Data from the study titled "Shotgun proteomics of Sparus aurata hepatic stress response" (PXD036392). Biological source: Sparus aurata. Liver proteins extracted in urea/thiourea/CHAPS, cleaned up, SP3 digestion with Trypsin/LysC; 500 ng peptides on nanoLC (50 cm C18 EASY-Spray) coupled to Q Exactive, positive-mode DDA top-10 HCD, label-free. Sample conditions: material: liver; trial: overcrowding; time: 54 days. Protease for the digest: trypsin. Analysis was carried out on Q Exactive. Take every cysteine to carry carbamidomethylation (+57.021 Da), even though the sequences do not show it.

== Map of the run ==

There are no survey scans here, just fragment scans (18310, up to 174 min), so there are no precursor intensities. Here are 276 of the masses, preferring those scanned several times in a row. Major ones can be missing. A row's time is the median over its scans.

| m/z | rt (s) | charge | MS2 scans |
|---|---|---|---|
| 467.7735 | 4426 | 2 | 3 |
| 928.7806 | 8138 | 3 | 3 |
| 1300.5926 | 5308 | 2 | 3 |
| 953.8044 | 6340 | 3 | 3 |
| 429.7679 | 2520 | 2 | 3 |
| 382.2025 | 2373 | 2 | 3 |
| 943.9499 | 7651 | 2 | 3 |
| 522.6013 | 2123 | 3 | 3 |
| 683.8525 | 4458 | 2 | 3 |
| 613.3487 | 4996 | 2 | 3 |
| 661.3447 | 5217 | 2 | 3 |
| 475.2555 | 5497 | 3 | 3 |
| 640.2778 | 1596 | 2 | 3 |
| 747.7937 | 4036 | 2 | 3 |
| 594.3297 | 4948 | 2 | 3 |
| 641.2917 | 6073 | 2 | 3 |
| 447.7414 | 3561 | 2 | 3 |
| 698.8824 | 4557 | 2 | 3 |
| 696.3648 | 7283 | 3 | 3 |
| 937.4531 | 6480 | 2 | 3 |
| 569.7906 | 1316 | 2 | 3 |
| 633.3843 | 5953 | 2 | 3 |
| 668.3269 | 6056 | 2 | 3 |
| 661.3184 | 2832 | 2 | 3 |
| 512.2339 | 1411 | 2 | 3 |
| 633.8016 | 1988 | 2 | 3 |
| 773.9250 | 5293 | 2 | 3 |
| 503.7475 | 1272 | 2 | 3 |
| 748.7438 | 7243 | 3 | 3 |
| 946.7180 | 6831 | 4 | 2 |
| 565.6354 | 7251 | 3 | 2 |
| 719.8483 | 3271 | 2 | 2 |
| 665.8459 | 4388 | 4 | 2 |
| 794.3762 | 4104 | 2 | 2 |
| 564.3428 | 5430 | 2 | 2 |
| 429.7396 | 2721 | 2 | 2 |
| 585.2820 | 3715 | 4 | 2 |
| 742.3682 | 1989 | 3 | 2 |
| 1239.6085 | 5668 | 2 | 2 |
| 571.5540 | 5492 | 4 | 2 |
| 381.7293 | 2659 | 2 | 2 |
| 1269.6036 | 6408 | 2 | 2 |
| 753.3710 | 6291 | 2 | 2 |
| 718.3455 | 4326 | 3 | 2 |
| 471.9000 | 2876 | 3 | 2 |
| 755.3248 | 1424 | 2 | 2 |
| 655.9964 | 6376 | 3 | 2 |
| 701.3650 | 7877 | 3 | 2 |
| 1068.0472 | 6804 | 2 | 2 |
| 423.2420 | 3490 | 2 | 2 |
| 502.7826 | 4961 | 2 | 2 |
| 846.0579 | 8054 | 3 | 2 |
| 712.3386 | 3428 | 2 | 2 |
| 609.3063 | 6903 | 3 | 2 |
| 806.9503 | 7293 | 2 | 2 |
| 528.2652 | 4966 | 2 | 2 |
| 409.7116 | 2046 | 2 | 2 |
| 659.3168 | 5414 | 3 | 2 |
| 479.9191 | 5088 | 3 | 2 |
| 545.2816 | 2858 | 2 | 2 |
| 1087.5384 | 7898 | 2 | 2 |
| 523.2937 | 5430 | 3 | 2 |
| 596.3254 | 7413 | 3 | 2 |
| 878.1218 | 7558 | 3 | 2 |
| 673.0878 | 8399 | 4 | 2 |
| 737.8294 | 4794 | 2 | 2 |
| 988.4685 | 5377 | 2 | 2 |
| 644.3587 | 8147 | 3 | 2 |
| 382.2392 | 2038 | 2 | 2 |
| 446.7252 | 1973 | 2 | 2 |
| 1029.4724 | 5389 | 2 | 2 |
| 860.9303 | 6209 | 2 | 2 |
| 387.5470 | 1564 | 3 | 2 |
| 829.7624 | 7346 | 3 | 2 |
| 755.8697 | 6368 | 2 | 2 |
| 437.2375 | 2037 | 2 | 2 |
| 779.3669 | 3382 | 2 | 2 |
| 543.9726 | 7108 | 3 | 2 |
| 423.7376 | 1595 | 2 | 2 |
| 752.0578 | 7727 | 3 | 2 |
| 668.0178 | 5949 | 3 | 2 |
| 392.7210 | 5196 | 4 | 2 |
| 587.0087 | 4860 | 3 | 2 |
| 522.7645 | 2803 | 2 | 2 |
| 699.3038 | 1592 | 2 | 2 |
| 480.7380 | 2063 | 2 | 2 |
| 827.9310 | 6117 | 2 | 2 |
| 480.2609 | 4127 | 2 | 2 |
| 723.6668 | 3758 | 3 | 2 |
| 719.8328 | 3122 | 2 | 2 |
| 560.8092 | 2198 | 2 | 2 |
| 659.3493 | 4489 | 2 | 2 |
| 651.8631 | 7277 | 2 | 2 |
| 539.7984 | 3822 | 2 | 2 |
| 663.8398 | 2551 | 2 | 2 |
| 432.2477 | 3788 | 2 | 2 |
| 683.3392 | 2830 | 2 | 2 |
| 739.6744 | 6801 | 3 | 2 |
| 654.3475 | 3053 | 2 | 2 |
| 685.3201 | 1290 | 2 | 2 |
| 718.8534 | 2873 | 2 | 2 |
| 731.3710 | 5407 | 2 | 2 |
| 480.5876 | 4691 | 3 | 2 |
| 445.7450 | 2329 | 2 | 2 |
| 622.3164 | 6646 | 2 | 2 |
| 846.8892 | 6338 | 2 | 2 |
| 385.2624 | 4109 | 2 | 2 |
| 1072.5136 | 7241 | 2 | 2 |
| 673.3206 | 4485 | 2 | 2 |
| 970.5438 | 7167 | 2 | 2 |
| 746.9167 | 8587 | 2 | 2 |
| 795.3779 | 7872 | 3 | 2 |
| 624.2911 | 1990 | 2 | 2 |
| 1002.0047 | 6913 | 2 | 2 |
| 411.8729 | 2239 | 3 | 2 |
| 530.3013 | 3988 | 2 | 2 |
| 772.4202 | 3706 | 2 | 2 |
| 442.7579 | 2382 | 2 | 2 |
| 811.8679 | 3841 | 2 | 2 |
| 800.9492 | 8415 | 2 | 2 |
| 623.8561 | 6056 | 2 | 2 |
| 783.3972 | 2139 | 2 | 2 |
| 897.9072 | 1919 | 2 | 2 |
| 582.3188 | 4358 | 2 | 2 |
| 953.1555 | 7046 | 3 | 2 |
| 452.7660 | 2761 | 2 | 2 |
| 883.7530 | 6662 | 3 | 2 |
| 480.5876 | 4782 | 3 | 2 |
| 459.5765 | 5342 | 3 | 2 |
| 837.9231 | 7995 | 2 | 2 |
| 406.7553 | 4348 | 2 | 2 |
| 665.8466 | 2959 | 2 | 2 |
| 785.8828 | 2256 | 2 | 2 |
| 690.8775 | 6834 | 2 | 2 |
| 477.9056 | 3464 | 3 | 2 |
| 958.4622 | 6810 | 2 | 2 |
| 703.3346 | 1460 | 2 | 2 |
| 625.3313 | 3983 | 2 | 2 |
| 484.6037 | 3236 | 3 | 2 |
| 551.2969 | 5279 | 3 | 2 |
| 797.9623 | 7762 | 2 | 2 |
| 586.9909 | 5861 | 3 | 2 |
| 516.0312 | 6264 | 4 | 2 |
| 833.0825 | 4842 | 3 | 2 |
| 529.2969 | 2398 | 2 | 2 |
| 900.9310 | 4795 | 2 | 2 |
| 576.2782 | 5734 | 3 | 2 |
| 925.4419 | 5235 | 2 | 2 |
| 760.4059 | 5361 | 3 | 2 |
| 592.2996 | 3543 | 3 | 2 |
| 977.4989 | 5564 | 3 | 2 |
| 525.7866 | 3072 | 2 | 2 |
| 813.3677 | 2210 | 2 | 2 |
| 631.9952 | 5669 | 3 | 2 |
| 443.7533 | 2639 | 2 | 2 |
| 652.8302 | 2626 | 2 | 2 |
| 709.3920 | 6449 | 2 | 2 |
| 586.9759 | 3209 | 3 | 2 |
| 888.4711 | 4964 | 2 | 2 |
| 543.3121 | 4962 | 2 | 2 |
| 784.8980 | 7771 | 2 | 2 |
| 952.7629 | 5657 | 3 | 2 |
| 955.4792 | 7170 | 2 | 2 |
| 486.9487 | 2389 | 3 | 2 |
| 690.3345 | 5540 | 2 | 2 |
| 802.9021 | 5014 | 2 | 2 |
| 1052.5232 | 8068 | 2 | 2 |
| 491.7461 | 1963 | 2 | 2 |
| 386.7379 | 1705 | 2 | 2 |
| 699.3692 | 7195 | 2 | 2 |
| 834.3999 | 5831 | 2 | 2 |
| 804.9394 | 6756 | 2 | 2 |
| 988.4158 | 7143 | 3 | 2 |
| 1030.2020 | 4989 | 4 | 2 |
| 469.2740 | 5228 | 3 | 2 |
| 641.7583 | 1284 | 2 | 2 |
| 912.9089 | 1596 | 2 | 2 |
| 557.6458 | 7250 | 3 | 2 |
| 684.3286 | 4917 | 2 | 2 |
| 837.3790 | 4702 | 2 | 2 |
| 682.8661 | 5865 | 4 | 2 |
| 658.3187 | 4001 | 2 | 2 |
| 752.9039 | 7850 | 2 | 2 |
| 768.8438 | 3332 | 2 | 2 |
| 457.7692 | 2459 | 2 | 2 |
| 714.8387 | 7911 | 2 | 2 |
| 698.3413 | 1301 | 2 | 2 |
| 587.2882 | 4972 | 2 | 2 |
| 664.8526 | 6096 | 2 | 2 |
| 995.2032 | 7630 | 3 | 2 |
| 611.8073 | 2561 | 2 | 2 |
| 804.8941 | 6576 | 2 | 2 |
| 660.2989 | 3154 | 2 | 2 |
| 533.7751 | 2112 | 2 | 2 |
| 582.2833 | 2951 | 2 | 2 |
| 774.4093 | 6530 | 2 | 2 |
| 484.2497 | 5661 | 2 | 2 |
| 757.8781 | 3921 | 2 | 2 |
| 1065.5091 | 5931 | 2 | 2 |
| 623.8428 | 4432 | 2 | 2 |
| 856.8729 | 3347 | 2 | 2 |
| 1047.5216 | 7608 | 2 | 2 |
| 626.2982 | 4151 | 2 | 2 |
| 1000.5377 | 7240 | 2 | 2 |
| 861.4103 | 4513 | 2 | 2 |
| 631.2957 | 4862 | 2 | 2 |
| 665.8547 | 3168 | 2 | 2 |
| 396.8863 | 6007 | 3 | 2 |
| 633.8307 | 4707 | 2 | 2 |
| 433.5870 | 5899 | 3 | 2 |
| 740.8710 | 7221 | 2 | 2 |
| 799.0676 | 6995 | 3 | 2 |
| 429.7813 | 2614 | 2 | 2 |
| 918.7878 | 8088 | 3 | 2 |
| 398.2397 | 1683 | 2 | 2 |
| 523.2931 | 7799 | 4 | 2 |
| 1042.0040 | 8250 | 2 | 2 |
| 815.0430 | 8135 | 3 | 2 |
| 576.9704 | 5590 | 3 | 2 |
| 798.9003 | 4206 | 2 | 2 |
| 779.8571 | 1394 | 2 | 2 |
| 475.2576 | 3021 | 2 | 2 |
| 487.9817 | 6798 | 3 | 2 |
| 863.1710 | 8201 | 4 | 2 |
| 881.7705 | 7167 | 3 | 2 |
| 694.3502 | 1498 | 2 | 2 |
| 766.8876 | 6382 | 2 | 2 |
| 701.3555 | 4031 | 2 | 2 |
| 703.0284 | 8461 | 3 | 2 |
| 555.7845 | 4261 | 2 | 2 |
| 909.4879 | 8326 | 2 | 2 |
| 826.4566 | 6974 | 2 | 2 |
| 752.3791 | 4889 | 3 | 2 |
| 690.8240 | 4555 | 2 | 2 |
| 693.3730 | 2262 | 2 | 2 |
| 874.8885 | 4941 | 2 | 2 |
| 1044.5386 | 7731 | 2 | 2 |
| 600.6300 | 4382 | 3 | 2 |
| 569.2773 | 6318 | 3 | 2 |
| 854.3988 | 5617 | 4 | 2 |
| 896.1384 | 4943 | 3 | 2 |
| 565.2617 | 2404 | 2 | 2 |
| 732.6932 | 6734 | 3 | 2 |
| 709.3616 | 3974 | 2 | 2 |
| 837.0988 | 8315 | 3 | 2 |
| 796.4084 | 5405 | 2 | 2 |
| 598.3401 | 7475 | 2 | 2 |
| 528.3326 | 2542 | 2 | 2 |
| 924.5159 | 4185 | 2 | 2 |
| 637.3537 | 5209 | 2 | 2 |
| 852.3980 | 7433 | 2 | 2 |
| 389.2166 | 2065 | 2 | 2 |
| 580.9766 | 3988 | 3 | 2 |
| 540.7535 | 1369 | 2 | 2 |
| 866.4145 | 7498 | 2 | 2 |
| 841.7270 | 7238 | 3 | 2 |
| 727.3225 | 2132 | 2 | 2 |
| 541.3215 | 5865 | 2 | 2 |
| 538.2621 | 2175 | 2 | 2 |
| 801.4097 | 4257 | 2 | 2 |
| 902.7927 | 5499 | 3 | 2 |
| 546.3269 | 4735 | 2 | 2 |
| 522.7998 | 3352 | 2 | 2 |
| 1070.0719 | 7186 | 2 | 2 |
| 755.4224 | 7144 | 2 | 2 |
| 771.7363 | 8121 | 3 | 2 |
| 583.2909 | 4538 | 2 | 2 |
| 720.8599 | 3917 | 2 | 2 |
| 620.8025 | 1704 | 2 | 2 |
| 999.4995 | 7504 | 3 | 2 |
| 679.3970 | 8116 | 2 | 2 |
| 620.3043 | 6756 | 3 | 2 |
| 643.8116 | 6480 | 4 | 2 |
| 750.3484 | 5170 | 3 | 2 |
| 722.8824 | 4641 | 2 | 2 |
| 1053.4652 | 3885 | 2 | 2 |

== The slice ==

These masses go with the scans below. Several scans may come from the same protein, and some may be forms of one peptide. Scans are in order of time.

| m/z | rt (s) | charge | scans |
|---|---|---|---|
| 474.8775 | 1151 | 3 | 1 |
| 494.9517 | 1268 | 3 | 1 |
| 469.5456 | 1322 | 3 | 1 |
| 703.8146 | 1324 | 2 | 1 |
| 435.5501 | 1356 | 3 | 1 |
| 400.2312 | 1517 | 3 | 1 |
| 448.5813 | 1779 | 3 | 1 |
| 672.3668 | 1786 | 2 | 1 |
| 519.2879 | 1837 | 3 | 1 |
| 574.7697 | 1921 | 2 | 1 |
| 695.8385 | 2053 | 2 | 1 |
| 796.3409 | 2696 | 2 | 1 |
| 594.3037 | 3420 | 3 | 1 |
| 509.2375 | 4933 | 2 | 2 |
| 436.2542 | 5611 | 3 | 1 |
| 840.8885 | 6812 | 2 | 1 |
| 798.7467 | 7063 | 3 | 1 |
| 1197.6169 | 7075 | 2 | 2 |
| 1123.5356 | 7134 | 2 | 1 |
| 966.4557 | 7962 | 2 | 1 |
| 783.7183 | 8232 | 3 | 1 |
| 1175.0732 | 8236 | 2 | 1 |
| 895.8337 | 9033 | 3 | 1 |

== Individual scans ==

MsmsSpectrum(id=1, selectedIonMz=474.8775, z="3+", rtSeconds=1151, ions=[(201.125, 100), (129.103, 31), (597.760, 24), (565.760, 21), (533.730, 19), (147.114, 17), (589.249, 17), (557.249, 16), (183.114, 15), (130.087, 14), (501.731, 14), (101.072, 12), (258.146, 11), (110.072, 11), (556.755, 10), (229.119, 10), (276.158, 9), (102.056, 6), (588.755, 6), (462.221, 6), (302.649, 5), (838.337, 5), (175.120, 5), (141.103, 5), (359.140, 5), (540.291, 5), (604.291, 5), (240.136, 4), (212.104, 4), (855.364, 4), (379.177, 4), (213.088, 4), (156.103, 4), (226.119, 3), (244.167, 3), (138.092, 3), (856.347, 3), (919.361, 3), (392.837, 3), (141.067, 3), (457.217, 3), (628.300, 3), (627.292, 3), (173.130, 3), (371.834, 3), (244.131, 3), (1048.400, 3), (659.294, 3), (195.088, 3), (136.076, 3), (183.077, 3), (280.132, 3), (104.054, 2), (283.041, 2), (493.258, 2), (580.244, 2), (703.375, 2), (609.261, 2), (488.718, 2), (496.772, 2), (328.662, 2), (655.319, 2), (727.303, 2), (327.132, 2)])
Assignment: DLQGRDEM[Oxidation]GEEK (prob. 99%)
From: Myosin, heavy chain 11a, smooth muscle (MYH11, A0A671WNR2)
Matched peaks:
- 101.072: imm Q
- 102.056: imm E
- 104.054: imm M
- 129.103: y1-H2O
- 130.087: y1-NH3
- 147.114: y1
- 201.125: a2
- 229.119: b2
- 258.146: y2-H2O
- 276.158: y2
- 457.217: internal QGRD
- 462.221: y4
- 501.731: y9-CH4SO^2+
- 533.730: y9^2+
- 565.760: y10-CH4SO^2+
- 588.755: y10-H2O^2+
- 589.249: y10-NH3^2+
- 597.760: y10^2+
- 609.261: y5

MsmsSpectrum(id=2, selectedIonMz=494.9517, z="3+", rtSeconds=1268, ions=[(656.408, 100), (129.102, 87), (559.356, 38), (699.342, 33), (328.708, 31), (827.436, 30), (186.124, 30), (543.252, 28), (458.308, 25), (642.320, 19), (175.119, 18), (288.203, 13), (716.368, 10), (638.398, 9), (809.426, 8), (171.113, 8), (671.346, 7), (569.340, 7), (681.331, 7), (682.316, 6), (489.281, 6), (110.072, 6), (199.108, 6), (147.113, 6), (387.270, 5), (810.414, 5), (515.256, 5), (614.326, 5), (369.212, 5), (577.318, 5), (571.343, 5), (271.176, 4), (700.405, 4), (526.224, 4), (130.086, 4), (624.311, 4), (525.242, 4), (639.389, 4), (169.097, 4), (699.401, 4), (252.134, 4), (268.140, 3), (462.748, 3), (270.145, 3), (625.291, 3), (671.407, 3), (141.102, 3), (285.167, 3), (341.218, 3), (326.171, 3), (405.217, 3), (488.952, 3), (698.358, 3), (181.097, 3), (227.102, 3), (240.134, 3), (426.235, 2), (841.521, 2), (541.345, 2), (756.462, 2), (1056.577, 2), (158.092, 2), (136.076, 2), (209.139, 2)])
Assignment: QREEVGKPTAVIR (prob. 99%)
From: Dihydropyrimidinase (DPYS, A0A671VFD2)
Matched peaks:
- 158.092: y1-NH3
- 171.113: internal AV
- 175.119: y1
- 181.097: internal PT-H2O
- 186.124: internal GK
- 199.108: internal PT
- 252.134: internal PTA-H2O
- 268.140: b2-NH3
- 270.145: internal PTA
- 271.176: y2-NH3
- 285.167: b2
- 288.203: y2
- 328.708: y6^2+
- 369.212: internal PTAV
- 387.270: y3
- 405.217: b7-H2O^2+
- 458.308: y4
- 462.748: b8^2+
- 488.952: p-H2O^3+
- 515.256: a4
- 525.242: b4-H2O
- 526.224: b4-NH3
- 541.345: y5-H2O
- 543.252: b4
- 559.356: y5
- 614.326: a5
- 624.311: b5-H2O
- 625.291: b5-NH3
- 638.398: y6-H2O
- 642.320: b5
- 656.408: y6
- 671.346: a6
- 681.331: b6-H2O
- 682.316: b6-NH3
- 699.342: b6
- 809.426: b7-H2O
- 810.414: b7-NH3
- 827.436: b7
- 841.521: y8

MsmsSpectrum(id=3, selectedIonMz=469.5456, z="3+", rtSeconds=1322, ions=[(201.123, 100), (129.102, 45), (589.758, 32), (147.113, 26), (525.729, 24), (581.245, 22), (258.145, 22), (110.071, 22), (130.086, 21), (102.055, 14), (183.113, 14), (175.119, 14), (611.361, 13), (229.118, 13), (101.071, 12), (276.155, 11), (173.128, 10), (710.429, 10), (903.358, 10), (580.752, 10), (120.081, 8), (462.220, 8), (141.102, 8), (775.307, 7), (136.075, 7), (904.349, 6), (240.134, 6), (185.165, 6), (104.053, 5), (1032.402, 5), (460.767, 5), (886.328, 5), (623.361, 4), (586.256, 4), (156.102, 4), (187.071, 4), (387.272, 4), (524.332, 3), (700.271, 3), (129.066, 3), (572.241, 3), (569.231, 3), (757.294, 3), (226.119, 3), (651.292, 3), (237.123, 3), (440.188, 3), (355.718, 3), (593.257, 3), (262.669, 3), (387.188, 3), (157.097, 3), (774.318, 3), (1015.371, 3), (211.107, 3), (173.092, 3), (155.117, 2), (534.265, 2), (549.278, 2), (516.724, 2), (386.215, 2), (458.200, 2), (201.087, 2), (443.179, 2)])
Compared with scan 1, this peptide measures about 16.00 Da lighter. Recurring here: that scan's b2, y1, y2 and y4. Moved by the same mass, divided by the ion's charge: that scan's y5 to 593.257, y9^2+ to 525.729, y10^2+ to 589.758.
Assignment: DLQGRDEMGEEK (prob. 99%)
From: Myosin, heavy chain 11a, smooth muscle (MYH11, A0A671WNR2)
Matched peaks:
- 101.071: imm Q
- 102.055: imm E
- 104.053: imm M
- 129.102: y1-H2O
- 130.086: y1-NH3
- 147.113: y1
- 187.071: internal GE
- 201.123: a2
- 211.107: b2-H2O
- 229.118: b2
- 258.145: y2-H2O
- 276.155: y2
- 387.188: y3-H2O
- 458.200: internal GRDE
- 462.220: y4
- 516.724: y9-H2O^2+
- 525.729: y9^2+
- 580.752: y10-H2O^2+
- 581.245: y10-NH3^2+
- 589.758: y10^2+
- 593.257: y5
Probable second peptide in the scan: EVVSHVIR, charge 2, m/z 469.77; its peaks: y1 175.119, y3 387.272, y4 524.332, y5 611.361, y6 710.429

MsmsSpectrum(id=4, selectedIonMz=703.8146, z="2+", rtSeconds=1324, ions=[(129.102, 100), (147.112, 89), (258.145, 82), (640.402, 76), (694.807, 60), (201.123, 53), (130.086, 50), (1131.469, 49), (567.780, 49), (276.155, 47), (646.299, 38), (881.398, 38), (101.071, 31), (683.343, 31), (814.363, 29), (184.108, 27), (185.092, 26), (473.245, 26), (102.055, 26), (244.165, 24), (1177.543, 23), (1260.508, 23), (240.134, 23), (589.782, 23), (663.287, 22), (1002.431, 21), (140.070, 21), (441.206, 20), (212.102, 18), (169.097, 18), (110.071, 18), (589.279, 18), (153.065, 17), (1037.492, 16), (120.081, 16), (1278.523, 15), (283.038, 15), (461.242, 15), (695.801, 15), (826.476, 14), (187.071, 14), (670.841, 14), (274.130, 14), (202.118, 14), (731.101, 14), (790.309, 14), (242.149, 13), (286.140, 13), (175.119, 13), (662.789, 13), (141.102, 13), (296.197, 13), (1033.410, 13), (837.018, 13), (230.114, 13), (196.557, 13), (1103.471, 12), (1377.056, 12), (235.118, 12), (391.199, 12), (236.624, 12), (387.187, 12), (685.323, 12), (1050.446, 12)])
Assignment: DLQGRDEMGEEK (prob. 99%)
From: Myosin, heavy chain 11a, smooth muscle (MYH11, A0A671WNR2)
Matched peaks:
- 101.071: imm Q
- 102.055: imm E
- 129.102: y1-H2O
- 130.086: y1-NH3
- 147.112: y1
- 201.123: a2
- 258.145: y2-H2O
- 276.155: y2
- 387.187: y3-H2O
- 646.299: y11^2+
- 685.323: b6
- 694.807: p-H2O^2+
- 814.363: b7
- 1002.431: b9
- 1033.410: y9-NH3
- 1050.446: y9
- 1103.471: a10
- 1131.469: b10
- 1260.508: b11

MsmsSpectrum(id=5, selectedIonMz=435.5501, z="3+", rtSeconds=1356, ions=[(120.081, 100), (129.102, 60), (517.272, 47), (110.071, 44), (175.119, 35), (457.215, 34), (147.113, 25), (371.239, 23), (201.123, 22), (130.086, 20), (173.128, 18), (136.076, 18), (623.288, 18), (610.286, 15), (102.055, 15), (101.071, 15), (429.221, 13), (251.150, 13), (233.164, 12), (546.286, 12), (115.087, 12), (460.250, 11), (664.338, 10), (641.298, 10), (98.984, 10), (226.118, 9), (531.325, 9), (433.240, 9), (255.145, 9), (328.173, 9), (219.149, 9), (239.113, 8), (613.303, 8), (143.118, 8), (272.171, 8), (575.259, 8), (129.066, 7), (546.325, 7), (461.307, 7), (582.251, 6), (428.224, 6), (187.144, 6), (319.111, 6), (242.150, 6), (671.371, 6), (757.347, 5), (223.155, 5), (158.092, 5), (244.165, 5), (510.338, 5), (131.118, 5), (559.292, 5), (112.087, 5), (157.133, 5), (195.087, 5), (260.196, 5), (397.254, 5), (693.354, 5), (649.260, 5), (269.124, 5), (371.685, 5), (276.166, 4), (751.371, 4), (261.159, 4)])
Assignment: RGNEPSFGSTPR (prob. 99%)
From: Myosin, heavy chain 11a, smooth muscle (MYH11, A0A671WNR2)
Matched peaks:
- 102.055: imm E
- 112.087: imm R-NH3
- 120.081: imm F
- 158.092: y1-NH3
- 175.119: y1
- 255.145: y2-NH3
- 269.124: b5-NH3^2+
- 272.171: y2
- 328.173: b3
- 429.221: a4
- 457.215: b4
- 460.250: y4
- 517.272: y5
- 613.303: a6
- 623.288: b6-H2O
- 641.298: b6
- 664.338: y6
- 751.371: y7

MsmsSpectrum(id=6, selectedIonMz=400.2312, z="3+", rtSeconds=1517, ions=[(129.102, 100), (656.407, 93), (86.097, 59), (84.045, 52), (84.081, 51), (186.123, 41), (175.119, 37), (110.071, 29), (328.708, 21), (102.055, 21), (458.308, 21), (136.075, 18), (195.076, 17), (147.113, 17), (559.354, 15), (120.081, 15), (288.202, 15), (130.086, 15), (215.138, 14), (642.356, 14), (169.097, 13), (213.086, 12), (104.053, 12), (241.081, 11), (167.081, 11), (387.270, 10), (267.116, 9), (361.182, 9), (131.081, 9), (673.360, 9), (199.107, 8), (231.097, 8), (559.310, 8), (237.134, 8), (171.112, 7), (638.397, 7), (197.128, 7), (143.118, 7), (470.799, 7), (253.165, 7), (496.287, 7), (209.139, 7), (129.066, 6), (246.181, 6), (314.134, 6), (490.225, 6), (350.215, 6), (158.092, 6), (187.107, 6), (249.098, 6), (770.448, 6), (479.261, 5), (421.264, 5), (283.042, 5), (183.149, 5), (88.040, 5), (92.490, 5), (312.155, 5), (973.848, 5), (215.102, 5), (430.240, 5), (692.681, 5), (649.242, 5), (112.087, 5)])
Compared with scan 2, the neutral mass is about 284.16 Da lighter. Recurring here: scan 2's y1, y2, y3, y4, y5, y6 and y6^2+.
Assignment: EEVGKPTAVIR (prob. 99%)
From: Dihydropyrimidinase (DPYS, A0A671VFD2)
Matched peaks:
- 84.045: imm E-H2O
- 84.081: imm K-NH3
- 86.097: imm L/I
- 102.055: a1
- 112.087: imm R-NH3
- 158.092: y1-NH3
- 175.119: y1
- 231.097: a2
- 241.081: b2-H2O
- 288.202: y2
- 312.155: b6-NH3^2+
- 328.708: y6^2+
- 387.270: y3
- 421.264: y8^2+
- 458.308: y4
- 470.799: y9^2+
- 559.354: y5
- 638.397: y6-H2O
- 656.407: y6

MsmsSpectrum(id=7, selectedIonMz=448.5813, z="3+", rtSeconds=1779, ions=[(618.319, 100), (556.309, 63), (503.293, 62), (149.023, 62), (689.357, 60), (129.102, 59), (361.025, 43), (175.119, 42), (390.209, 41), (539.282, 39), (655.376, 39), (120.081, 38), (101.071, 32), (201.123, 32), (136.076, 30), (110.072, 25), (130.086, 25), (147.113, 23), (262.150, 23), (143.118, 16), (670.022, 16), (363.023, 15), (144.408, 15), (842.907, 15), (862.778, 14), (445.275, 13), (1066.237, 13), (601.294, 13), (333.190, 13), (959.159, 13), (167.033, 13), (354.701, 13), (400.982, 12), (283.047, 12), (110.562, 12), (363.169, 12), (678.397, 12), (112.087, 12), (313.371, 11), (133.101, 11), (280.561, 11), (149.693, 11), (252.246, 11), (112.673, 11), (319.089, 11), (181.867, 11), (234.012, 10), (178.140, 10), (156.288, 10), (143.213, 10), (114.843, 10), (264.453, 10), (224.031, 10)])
Assignment: KLEGQVADLQSR (prob. 99%)
From: Myosin, heavy chain 11a, smooth muscle (MYH11, A0A671WNR2)
Matched peaks:
- 101.071: imm Q
- 112.087: imm R-NH3
- 175.119: y1
- 262.150: y2
- 354.701: b7-H2O^2+
- 390.209: y3
- 503.293: y4
- 539.282: b5-NH3
- 556.309: b5
- 601.294: y5-NH3
- 618.319: y5
- 655.376: b6
- 689.357: y6

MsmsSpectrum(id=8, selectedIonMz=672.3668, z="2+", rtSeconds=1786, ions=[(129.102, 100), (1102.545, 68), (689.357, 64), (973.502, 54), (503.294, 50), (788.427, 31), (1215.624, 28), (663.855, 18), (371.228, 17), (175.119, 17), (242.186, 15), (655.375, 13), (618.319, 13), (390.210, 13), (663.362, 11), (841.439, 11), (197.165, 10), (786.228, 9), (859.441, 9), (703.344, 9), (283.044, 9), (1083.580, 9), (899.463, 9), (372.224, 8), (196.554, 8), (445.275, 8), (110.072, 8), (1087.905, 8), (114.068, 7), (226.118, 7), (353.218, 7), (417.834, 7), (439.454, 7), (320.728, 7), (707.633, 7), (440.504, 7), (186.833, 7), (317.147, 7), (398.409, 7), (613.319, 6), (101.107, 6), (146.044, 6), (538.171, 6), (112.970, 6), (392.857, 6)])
Same neutral mass as scan 7, in a different charge state and at about the same time. Recurring here: scan 7's b6, y1, y3, y4, y5 and y6.
Assignment: KLEGQVADLQSR (prob. 99%)
From: Myosin, heavy chain 11a, smooth muscle (MYH11, A0A671WNR2)
Matched peaks:
- 101.107: a1
- 175.119: y1
- 242.186: b2
- 353.218: b3-H2O
- 371.228: b3
- 390.210: y3
- 503.294: y4
- 618.319: y5
- 655.375: b6
- 663.362: p-H2O^2+
- 663.855: p-NH3^2+
- 689.357: y6
- 788.427: y7
- 841.439: b8
- 899.463: y8-NH3
- 973.502: y9
- 1102.545: y10
- 1215.624: y11

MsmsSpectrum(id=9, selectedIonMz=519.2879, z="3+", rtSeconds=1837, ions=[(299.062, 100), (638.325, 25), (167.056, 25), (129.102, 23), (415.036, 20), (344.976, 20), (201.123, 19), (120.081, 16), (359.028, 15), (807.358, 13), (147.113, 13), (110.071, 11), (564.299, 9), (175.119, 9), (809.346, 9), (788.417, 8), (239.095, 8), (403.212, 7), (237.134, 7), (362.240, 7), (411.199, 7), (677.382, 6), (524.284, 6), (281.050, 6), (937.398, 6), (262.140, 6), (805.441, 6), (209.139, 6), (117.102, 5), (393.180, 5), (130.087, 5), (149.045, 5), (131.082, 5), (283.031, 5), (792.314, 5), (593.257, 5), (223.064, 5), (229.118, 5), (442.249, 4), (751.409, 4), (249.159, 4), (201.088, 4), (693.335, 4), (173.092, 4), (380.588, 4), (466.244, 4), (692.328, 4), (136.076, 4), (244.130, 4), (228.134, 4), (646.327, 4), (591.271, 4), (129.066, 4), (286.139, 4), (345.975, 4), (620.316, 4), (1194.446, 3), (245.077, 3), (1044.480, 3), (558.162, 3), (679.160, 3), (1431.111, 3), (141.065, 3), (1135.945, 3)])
Assignment: HVSSLNIQLSDSKK (prob. 99%)
From: Myosin, heavy chain 11a, smooth muscle (MYH11, A0A671WNR2)
Matched peaks:
- 110.071: imm H
- 129.102: y1-H2O
- 130.087: y1-NH3
- 147.113: y1
- 209.139: a2
- 237.134: b2
- 362.240: y3
- 411.199: b4
- 524.284: b5
- 564.299: y5
- 620.316: b6-H2O
- 638.325: b6
- 677.382: y6
- 751.409: b7
- 788.417: y7-NH3
- 805.441: y7

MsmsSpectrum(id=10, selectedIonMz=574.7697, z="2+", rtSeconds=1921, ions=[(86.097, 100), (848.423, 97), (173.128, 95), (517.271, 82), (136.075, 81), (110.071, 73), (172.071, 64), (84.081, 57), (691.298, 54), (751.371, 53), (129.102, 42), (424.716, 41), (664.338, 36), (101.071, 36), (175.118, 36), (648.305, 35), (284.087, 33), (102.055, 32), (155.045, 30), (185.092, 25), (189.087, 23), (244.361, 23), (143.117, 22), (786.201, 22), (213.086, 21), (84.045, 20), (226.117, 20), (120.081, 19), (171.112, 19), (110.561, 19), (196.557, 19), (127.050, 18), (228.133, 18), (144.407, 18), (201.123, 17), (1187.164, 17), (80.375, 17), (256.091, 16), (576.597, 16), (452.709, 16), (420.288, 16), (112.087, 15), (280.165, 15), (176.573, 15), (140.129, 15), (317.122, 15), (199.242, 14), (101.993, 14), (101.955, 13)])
Relative to scan 5, the neutral mass is about 156.10 Da lighter. The peaks in common include scan 5's y1, y5, y6 and y7. Shifted by that mass: scan 5's b3 to 172.071 (b2 here).
Assignment: GNEPSFGSTPR (prob. 99%)
From: Myosin, heavy chain 11a, smooth muscle (MYH11, A0A671WNR2)
Matched peaks:
- 84.045: imm E-H2O
- 102.055: imm E
- 112.087: imm R-NH3
- 120.081: imm F
- 155.045: b2-NH3
- 172.071: b2
- 175.118: y1
- 284.087: b3-NH3
- 424.716: y8^2+
- 517.271: y5
- 664.338: y6
- 751.371: y7
- 848.423: y8

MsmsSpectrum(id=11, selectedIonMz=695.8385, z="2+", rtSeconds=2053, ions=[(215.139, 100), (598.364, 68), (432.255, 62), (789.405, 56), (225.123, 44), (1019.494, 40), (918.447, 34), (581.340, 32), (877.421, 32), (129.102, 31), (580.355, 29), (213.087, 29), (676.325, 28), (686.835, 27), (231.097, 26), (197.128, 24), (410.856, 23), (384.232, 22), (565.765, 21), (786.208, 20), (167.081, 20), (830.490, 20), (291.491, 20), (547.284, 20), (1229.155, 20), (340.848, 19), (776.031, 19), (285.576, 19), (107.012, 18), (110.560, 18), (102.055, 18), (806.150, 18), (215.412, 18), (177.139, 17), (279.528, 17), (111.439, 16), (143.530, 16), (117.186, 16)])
Assignment: ELETELEDERK (prob. 99%)
From: Myosin, heavy chain 11a, smooth muscle (MYH11, A0A671WNR2)
Matched peaks:
- 102.055: a1
- 129.102: y1-H2O
- 213.087: internal ET-H2O
- 215.139: a2
- 225.123: b2-H2O
- 231.097: internal ET
- 432.255: y3
- 547.284: y4
- 565.765: y9-H2O^2+
- 676.325: y5
- 686.835: p-H2O^2+
- 789.405: y6
- 918.447: y7
- 1019.494: y8

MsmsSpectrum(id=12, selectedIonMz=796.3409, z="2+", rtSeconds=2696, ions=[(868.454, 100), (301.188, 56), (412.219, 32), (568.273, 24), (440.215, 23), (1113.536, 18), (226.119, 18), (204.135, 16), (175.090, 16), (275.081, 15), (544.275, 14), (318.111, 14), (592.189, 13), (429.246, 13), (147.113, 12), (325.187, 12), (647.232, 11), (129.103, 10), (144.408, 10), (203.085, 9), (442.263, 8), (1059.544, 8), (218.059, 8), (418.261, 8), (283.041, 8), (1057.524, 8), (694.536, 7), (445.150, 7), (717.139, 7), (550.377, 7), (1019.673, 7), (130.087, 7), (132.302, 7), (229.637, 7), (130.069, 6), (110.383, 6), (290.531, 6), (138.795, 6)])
Assignment: no peptide assigned

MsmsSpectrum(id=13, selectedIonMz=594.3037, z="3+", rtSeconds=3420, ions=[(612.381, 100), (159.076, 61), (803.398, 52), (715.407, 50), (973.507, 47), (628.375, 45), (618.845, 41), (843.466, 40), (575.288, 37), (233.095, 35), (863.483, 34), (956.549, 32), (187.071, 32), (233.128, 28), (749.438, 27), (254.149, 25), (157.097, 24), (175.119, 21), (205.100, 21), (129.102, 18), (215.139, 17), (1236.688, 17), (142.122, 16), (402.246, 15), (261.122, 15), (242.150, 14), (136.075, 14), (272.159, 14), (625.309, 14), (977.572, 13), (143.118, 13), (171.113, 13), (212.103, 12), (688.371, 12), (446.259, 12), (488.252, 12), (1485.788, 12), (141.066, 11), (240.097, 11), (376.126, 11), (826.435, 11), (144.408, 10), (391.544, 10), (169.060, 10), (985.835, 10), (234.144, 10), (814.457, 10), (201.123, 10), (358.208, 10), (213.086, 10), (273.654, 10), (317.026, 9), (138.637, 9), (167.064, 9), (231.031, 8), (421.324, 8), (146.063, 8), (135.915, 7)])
Assignment: DAEQTPYINHPIGVAR (prob. 90%)
From: Guanosine-3',5'-bis(diphosphate) 3'-pyrophosphohydrolase MESH1 (HDDC3, A0A671U510)
Matched peaks:
- 136.075: imm Y
- 159.076: a2
- 169.060: b2-H2O
- 175.119: y1
- 187.071: b2
- 402.246: y4
- 488.252: internal PYIN
- 612.381: y6
- 618.845: y11^2+
- 625.309: internal PYINH
- 749.438: y7
- 863.483: y8
- 1236.688: y11

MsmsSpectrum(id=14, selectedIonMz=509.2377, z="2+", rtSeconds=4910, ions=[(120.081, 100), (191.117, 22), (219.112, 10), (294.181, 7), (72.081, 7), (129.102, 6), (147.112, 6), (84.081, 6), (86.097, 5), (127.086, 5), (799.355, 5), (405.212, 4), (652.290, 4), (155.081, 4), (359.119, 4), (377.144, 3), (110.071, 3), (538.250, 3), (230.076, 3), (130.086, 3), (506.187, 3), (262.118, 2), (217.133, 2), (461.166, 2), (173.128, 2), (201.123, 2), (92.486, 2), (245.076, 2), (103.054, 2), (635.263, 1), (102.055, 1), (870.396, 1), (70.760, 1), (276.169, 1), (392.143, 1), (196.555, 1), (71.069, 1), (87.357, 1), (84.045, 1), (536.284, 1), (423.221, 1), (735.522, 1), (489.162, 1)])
Assignment: FAFNDEFK (prob. 99%)
From: inorganic diphosphatase (PPA1, A0A671XX14)
Matched peaks:
- 84.045: imm E-H2O
- 84.081: imm K-NH3
- 102.055: imm E
- 120.081: imm F
- 129.102: y1-H2O
- 130.086: y1-NH3
- 147.112: y1
- 191.117: a2
- 219.112: b2
- 230.076: internal ND
- 245.076: internal DE
- 262.118: internal FN
- 276.169: y2-H2O
- 294.181: y2
- 359.119: internal NDE
- 377.144: internal FND
- 392.143: internal DEF
- 405.212: y3-H2O
- 423.221: y3
- 506.187: internal FNDE
- 538.250: y4
- 635.263: y5-NH3
- 652.290: y5
- 799.355: y6
- 870.396: y7

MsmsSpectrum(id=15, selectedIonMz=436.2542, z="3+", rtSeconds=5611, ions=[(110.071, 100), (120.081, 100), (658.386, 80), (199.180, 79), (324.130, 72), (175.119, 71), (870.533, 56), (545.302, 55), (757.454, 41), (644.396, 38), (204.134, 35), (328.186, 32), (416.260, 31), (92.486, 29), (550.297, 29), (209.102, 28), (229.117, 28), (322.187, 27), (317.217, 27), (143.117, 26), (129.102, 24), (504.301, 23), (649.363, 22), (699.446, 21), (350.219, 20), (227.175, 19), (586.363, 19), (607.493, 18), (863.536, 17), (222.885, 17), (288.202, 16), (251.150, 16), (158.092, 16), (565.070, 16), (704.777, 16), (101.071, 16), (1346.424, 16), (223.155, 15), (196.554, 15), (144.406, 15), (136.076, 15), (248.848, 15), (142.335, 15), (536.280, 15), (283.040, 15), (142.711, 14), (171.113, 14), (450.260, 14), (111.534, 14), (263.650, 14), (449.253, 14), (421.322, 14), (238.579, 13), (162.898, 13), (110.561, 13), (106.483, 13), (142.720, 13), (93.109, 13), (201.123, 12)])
Assignment: LDAHLVLEQLR (prob. 99%)
From: Myosin, heavy chain 11a, smooth muscle (MYH11, A0A671WNR2)
Matched peaks:
- 101.071: imm Q
- 110.071: imm H
- 158.092: y1-NH3
- 175.119: y1
- 201.123: a2
- 229.117: b2
- 288.202: y2
- 322.187: internal AHL
- 324.130: internal DAH
- 350.219: internal HLV
- 416.260: y3
- 504.301: y8^2+
- 545.302: y4
- 550.297: b5
- 649.363: b6
- 658.386: y5
- 757.454: y6
- 870.533: y7

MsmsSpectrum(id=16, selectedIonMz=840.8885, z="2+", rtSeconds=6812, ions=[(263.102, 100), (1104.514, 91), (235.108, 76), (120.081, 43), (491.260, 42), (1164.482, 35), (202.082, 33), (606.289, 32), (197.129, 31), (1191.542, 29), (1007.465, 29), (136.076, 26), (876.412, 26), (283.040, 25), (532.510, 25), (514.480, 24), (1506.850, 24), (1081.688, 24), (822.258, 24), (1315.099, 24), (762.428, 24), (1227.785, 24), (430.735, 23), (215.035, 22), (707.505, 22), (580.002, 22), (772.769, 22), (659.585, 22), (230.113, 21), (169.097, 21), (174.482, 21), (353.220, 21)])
Assignment: DFLNSPMAQADWSAK (prob. 99%)
From: Myosin, heavy chain 11a, smooth muscle (MYH11, A0A671WNR2)
Matched peaks:
- 120.081: imm F
- 202.082: internal NS
- 235.108: a2
- 263.102: b2
- 491.260: y4
- 606.289: y5
- 876.412: y8
- 1007.465: y9
- 1104.514: y10
- 1191.542: y11

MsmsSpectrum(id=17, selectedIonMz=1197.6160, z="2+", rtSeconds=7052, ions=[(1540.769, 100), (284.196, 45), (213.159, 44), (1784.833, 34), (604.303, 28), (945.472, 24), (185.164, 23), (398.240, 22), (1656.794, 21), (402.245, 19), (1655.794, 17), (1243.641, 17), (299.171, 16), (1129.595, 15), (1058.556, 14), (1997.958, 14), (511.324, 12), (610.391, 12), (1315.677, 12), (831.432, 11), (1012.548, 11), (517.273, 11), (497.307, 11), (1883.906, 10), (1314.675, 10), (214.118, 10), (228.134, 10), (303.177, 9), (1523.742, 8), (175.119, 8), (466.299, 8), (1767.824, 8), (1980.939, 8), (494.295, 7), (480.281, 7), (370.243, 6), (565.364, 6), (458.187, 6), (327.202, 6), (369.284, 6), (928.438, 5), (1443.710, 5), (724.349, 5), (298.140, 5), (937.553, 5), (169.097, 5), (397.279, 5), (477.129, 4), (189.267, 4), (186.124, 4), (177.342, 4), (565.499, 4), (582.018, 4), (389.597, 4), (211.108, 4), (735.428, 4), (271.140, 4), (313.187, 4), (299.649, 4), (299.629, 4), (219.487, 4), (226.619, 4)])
Assignment: VIAINVEDPEANALNNISDVQR (prob. 99%)
From: inorganic diphosphatase (PPA1, A0A671XX14)
Matched peaks:
- 175.119: y1
- 185.164: a2
- 186.124: internal NV-CO
- 213.159: b2
- 214.118: internal NV
- 228.134: internal IN
- 284.196: b3
- 298.140: internal PEA
- 299.171: internal AIN
- 303.177: y2
- 327.202: internal INV
- 369.284: a4
- 397.279: b4
- 398.240: internal AINV
- 402.245: y3
- 458.187: internal NVED
- 494.295: b5-NH3
- 511.324: b5
- 517.273: y4
- 604.303: y5
- 610.391: b6
- 831.432: y7
- 928.438: y8-NH3
- 945.472: y8
- 1058.556: y9
- 1129.595: y10
- 1243.641: y11
- 1314.675: y12
- 1315.677: y12 iso1
- 1443.710: y13
- 1523.742: y14-NH3
- 1540.769: y14
- 1655.794: y15
- 1656.794: y15 iso1
- 1767.824: y16-NH3
- 1784.833: y16
- 1883.906: y17
- 1997.958: y18

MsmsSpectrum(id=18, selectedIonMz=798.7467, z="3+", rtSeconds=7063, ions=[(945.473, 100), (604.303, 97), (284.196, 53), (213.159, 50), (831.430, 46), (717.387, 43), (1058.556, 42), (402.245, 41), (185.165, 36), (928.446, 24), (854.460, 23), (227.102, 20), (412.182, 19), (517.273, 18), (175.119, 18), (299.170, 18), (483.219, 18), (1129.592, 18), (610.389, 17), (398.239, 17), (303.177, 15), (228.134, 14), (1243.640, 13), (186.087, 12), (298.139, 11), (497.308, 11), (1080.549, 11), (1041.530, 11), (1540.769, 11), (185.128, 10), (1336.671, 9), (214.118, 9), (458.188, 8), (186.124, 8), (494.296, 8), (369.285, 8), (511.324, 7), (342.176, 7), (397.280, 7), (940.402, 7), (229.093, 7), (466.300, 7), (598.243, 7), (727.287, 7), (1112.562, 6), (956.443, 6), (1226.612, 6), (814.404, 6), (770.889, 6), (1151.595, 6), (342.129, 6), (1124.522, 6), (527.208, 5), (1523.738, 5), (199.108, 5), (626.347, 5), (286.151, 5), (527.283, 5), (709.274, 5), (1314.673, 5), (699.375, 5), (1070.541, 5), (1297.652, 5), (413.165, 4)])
Same neutral mass as scan 17, in a different charge state and at about the same time. The peaks in common include that scan's y5, y7, y8, y9, y10, y11, y12 and y14.
Assignment: VIAINVEDPEANALNNISDVQR (prob. 99%)
From: inorganic diphosphatase (PPA1, A0A671XX14)
Matched peaks:
- 175.119: y1
- 185.128: internal IA
- 185.165: a2
- 186.087: internal AN
- 186.124: internal NV-CO
- 199.108: internal PE-CO
- 213.159: b2
- 214.118: internal NV
- 227.102: internal PE
- 228.134: internal IN
- 229.093: internal NN
- 284.196: b3
- 286.151: y2-NH3
- 298.139: internal PEA
- 299.170: internal AIN
- 303.177: y2
- 342.129: internal EDP
- 342.176: internal LNN
- 369.285: a4
- 397.280: b4
- 398.239: internal AINV
- 402.245: y3
- 412.182: internal PEAN
- 413.165: internal DPEA
- 458.188: internal NVED
- 483.219: internal PEANA
- 494.296: b5-NH3
- 511.324: b5
- 517.273: y4
- 604.303: y5
- 610.389: b6
- 699.375: y6-H2O
- 717.387: y6
- 770.889: y14^2+
- 814.404: y7-NH3
- 831.430: y7
- 854.460: b8
- 928.446: y8-NH3
- 945.473: y8
- 1041.530: y9-NH3
- 1058.556: y9
- 1080.549: b10
- 1112.562: y10-NH3
- 1129.592: y10
- 1151.595: b11
- 1226.612: y11-NH3
- 1243.640: y11
- 1297.652: y12-NH3
- 1314.673: y12
- 1336.671: b13
- 1523.738: y14-NH3
- 1540.769: y14

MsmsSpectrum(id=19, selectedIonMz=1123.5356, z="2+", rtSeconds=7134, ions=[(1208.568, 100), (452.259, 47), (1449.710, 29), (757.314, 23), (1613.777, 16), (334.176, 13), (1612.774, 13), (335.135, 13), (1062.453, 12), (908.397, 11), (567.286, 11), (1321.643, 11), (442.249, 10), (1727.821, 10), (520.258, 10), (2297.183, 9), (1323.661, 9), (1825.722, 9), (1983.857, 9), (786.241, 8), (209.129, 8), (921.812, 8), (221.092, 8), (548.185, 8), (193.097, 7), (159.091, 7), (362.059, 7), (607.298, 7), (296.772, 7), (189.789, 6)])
Assignment: GYIWNYGAIPQTWEDPAHK (prob. 99%)
From: inorganic diphosphatase (PPA1, A0A671XX14)
Matched peaks:
- 159.091: imm W
- 193.097: a2
- 221.092: b2
- 334.176: b3
- 335.135: internal NYG
- 452.259: y4
- 520.258: b4
- 567.286: y5
- 757.314: internal PQTWED
- 908.397: b8-NH3
- 1208.568: y10
- 1321.643: y11
- 1449.710: y13
- 1612.774: y14
- 1613.777: y14 iso1

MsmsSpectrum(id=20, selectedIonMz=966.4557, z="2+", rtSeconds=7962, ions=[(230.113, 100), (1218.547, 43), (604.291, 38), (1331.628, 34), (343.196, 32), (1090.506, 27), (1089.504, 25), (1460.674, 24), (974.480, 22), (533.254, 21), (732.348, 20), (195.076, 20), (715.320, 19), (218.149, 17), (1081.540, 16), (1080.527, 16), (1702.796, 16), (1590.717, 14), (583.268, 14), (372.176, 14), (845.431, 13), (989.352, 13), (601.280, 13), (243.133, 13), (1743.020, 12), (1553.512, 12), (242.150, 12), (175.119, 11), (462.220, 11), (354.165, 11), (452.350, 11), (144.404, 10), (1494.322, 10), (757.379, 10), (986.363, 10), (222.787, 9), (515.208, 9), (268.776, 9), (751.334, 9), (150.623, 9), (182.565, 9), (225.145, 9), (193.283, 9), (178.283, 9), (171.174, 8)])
Assignment: TQLEELEDELQAAEDAK (prob. 99%)
From: Myosin, heavy chain 11a, smooth muscle (MYH11, A0A671WNR2)
Matched peaks:
- 218.149: y2
- 230.113: b2
- 242.150: internal QL
- 243.133: internal LE
- 343.196: b3
- 354.165: internal LEE-H2O
- 372.176: internal LEE
- 462.220: y4
- 533.254: y5
- 583.268: b5-H2O
- 601.280: b5
- 604.291: y6
- 715.320: y7-NH3
- 732.348: y7
- 845.431: y8
- 974.480: y9
- 1089.504: y10
- 1090.506: y10 iso1
- 1218.547: y11
- 1331.628: y12
- 1460.674: y13
- 1702.796: y15

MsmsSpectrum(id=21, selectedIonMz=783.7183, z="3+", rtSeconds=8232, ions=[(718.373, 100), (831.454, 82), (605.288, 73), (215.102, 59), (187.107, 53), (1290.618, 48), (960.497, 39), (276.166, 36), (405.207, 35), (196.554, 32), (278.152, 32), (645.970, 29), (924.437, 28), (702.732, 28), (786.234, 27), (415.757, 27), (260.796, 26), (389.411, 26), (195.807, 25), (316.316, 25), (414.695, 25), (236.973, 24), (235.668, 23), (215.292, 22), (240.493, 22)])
Assignment: DVSSLTSQLQDSQELLAEETR (prob. 90%)
From: Myosin, heavy chain 11a, smooth muscle (MYH11, A0A671WNR2)
Matched peaks:
- 187.107: a2
- 215.102: b2
- 276.166: y2
- 405.207: y3
- 605.288: y5
- 718.373: y6
- 831.454: y7
- 960.497: y8
- 1290.618: y11

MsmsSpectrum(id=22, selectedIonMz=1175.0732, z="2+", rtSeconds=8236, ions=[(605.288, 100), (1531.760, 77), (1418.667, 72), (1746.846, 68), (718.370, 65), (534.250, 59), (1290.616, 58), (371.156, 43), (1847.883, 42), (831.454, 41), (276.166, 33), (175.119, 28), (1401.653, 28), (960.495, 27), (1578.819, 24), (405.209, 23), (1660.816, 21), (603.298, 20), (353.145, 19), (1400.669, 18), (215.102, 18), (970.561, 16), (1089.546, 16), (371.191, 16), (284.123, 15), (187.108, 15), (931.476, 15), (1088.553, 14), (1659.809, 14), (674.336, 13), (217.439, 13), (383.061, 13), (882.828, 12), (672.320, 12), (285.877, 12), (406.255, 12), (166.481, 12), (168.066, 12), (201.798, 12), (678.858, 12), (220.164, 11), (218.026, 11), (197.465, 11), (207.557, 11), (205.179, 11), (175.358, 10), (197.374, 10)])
Same neutral mass as scan 21, in a different charge state and at about the same time. The peaks in common include scan 21's b2, y2, y3, y5, y6, y7, y8 and y11.
Assignment: DVSSLTSQLQDSQELLAEETR (prob. 99%)
From: Myosin, heavy chain 11a, smooth muscle (MYH11, A0A671WNR2)
Matched peaks:
- 175.119: y1
- 187.108: a2
- 215.102: b2
- 276.166: y2
- 284.123: b3-H2O
- 371.156: b4-H2O
- 371.191: internal QEL
- 405.209: y3
- 534.250: y4
- 603.298: b6
- 605.288: y5
- 672.320: b7-H2O
- 718.370: y6
- 831.454: y7
- 931.476: b9
- 960.495: y8
- 1088.553: y9
- 1290.616: y11
- 1400.669: y12-H2O
- 1401.653: y12-NH3
- 1418.667: y12
- 1531.760: y13
- 1659.809: y14
- 1660.816: y14 iso1
- 1746.846: y15
- 1847.883: y16

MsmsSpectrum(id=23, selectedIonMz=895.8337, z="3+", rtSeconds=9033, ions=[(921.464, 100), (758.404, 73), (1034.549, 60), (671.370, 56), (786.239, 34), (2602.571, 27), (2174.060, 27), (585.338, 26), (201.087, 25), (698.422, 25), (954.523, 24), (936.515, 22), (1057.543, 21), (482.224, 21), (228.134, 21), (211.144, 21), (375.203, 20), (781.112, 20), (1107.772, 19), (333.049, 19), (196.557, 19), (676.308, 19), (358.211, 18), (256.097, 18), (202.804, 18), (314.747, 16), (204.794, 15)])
Assignment: AEIANLQTIPLFVQLLYSPVDNVK (prob. 90%)
From: Junction plakoglobin a (JUP, A0A671TTF4)
Matched peaks:
- 201.087: b2
- 211.144: internal IP
- 228.134: internal NL
- 358.211: internal PLF
- 375.203: internal FVQ
- 482.224: b5-NH3
- 585.338: internal PLFVQ
- 671.370: y6
- 698.422: internal PLFVQL
- 758.404: y7
- 921.464: y8
- 936.515: b9-H2O
- 954.523: b9
- 1034.549: y9

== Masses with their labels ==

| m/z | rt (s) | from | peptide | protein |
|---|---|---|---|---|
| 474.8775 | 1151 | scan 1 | DLQGRDEM[Oxidation]GEEK | MYH11 |
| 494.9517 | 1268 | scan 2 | QREEVGKPTAVIR | DPYS |
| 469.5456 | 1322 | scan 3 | DLQGRDEMGEEK | MYH11 |
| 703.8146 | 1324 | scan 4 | DLQGRDEMGEEK | MYH11 |
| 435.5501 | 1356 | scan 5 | RGNEPSFGSTPR | MYH11 |
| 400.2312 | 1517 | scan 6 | EEVGKPTAVIR | DPYS |
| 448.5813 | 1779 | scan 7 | KLEGQVADLQSR | MYH11 |
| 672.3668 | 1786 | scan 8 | KLEGQVADLQSR | MYH11 |
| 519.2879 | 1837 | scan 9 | HVSSLNIQLSDSKK | MYH11 |
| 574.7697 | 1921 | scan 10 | GNEPSFGSTPR | MYH11 |
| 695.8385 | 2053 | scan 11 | ELETELEDERK | MYH11 |
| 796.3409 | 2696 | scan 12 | not assigned | - |
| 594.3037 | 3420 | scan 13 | DAEQTPYINHPIGVAR | HDDC3 |
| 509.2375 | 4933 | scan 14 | FAFNDEFK | PPA1 |
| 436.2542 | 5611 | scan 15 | LDAHLVLEQLR | MYH11 |
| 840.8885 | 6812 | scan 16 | DFLNSPMAQADWSAK | MYH11 |
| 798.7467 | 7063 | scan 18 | VIAINVEDPEANALNNISDVQR | PPA1 |
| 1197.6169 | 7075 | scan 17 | VIAINVEDPEANALNNISDVQR | PPA1 |
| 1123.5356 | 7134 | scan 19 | GYIWNYGAIPQTWEDPAHK | PPA1 |
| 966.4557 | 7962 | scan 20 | TQLEELEDELQAAEDAK | MYH11 |
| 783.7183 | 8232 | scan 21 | DVSSLTSQLQDSQELLAEETR | MYH11 |
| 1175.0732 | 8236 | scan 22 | DVSSLTSQLQDSQELLAEETR | MYH11 |
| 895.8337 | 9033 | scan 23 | AEIANLQTIPLFVQLLYSPVDNVK | JUP |

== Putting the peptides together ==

- Scans 1, 3, 4, 5, 7, 8, 9, 10, 11, 15, 16, 20, 21 and 22: 10 peptides of Myosin, heavy chain 11a, smooth muscle (MYH11, A0A671WNR2). These scans cover residues 18-32, 683-693, 1249-1260, 1302-1322, 1358-1371, 1549-1565, 1582-1593, 1603-1613 and 1933-1944 of its 1974 residues.
- Scans 2 and 6: 2 peptides of Dihydropyrimidinase (DPYS, A0A671VFD2). These scans cover residues 474-486 of its 504 residues.
- Scans 14, 17, 18 and 19: 3 peptides of inorganic diphosphatase (PPA1, A0A671XX14). These scans cover residues 90-108, 157-178 and 205-212 of its 291 residues.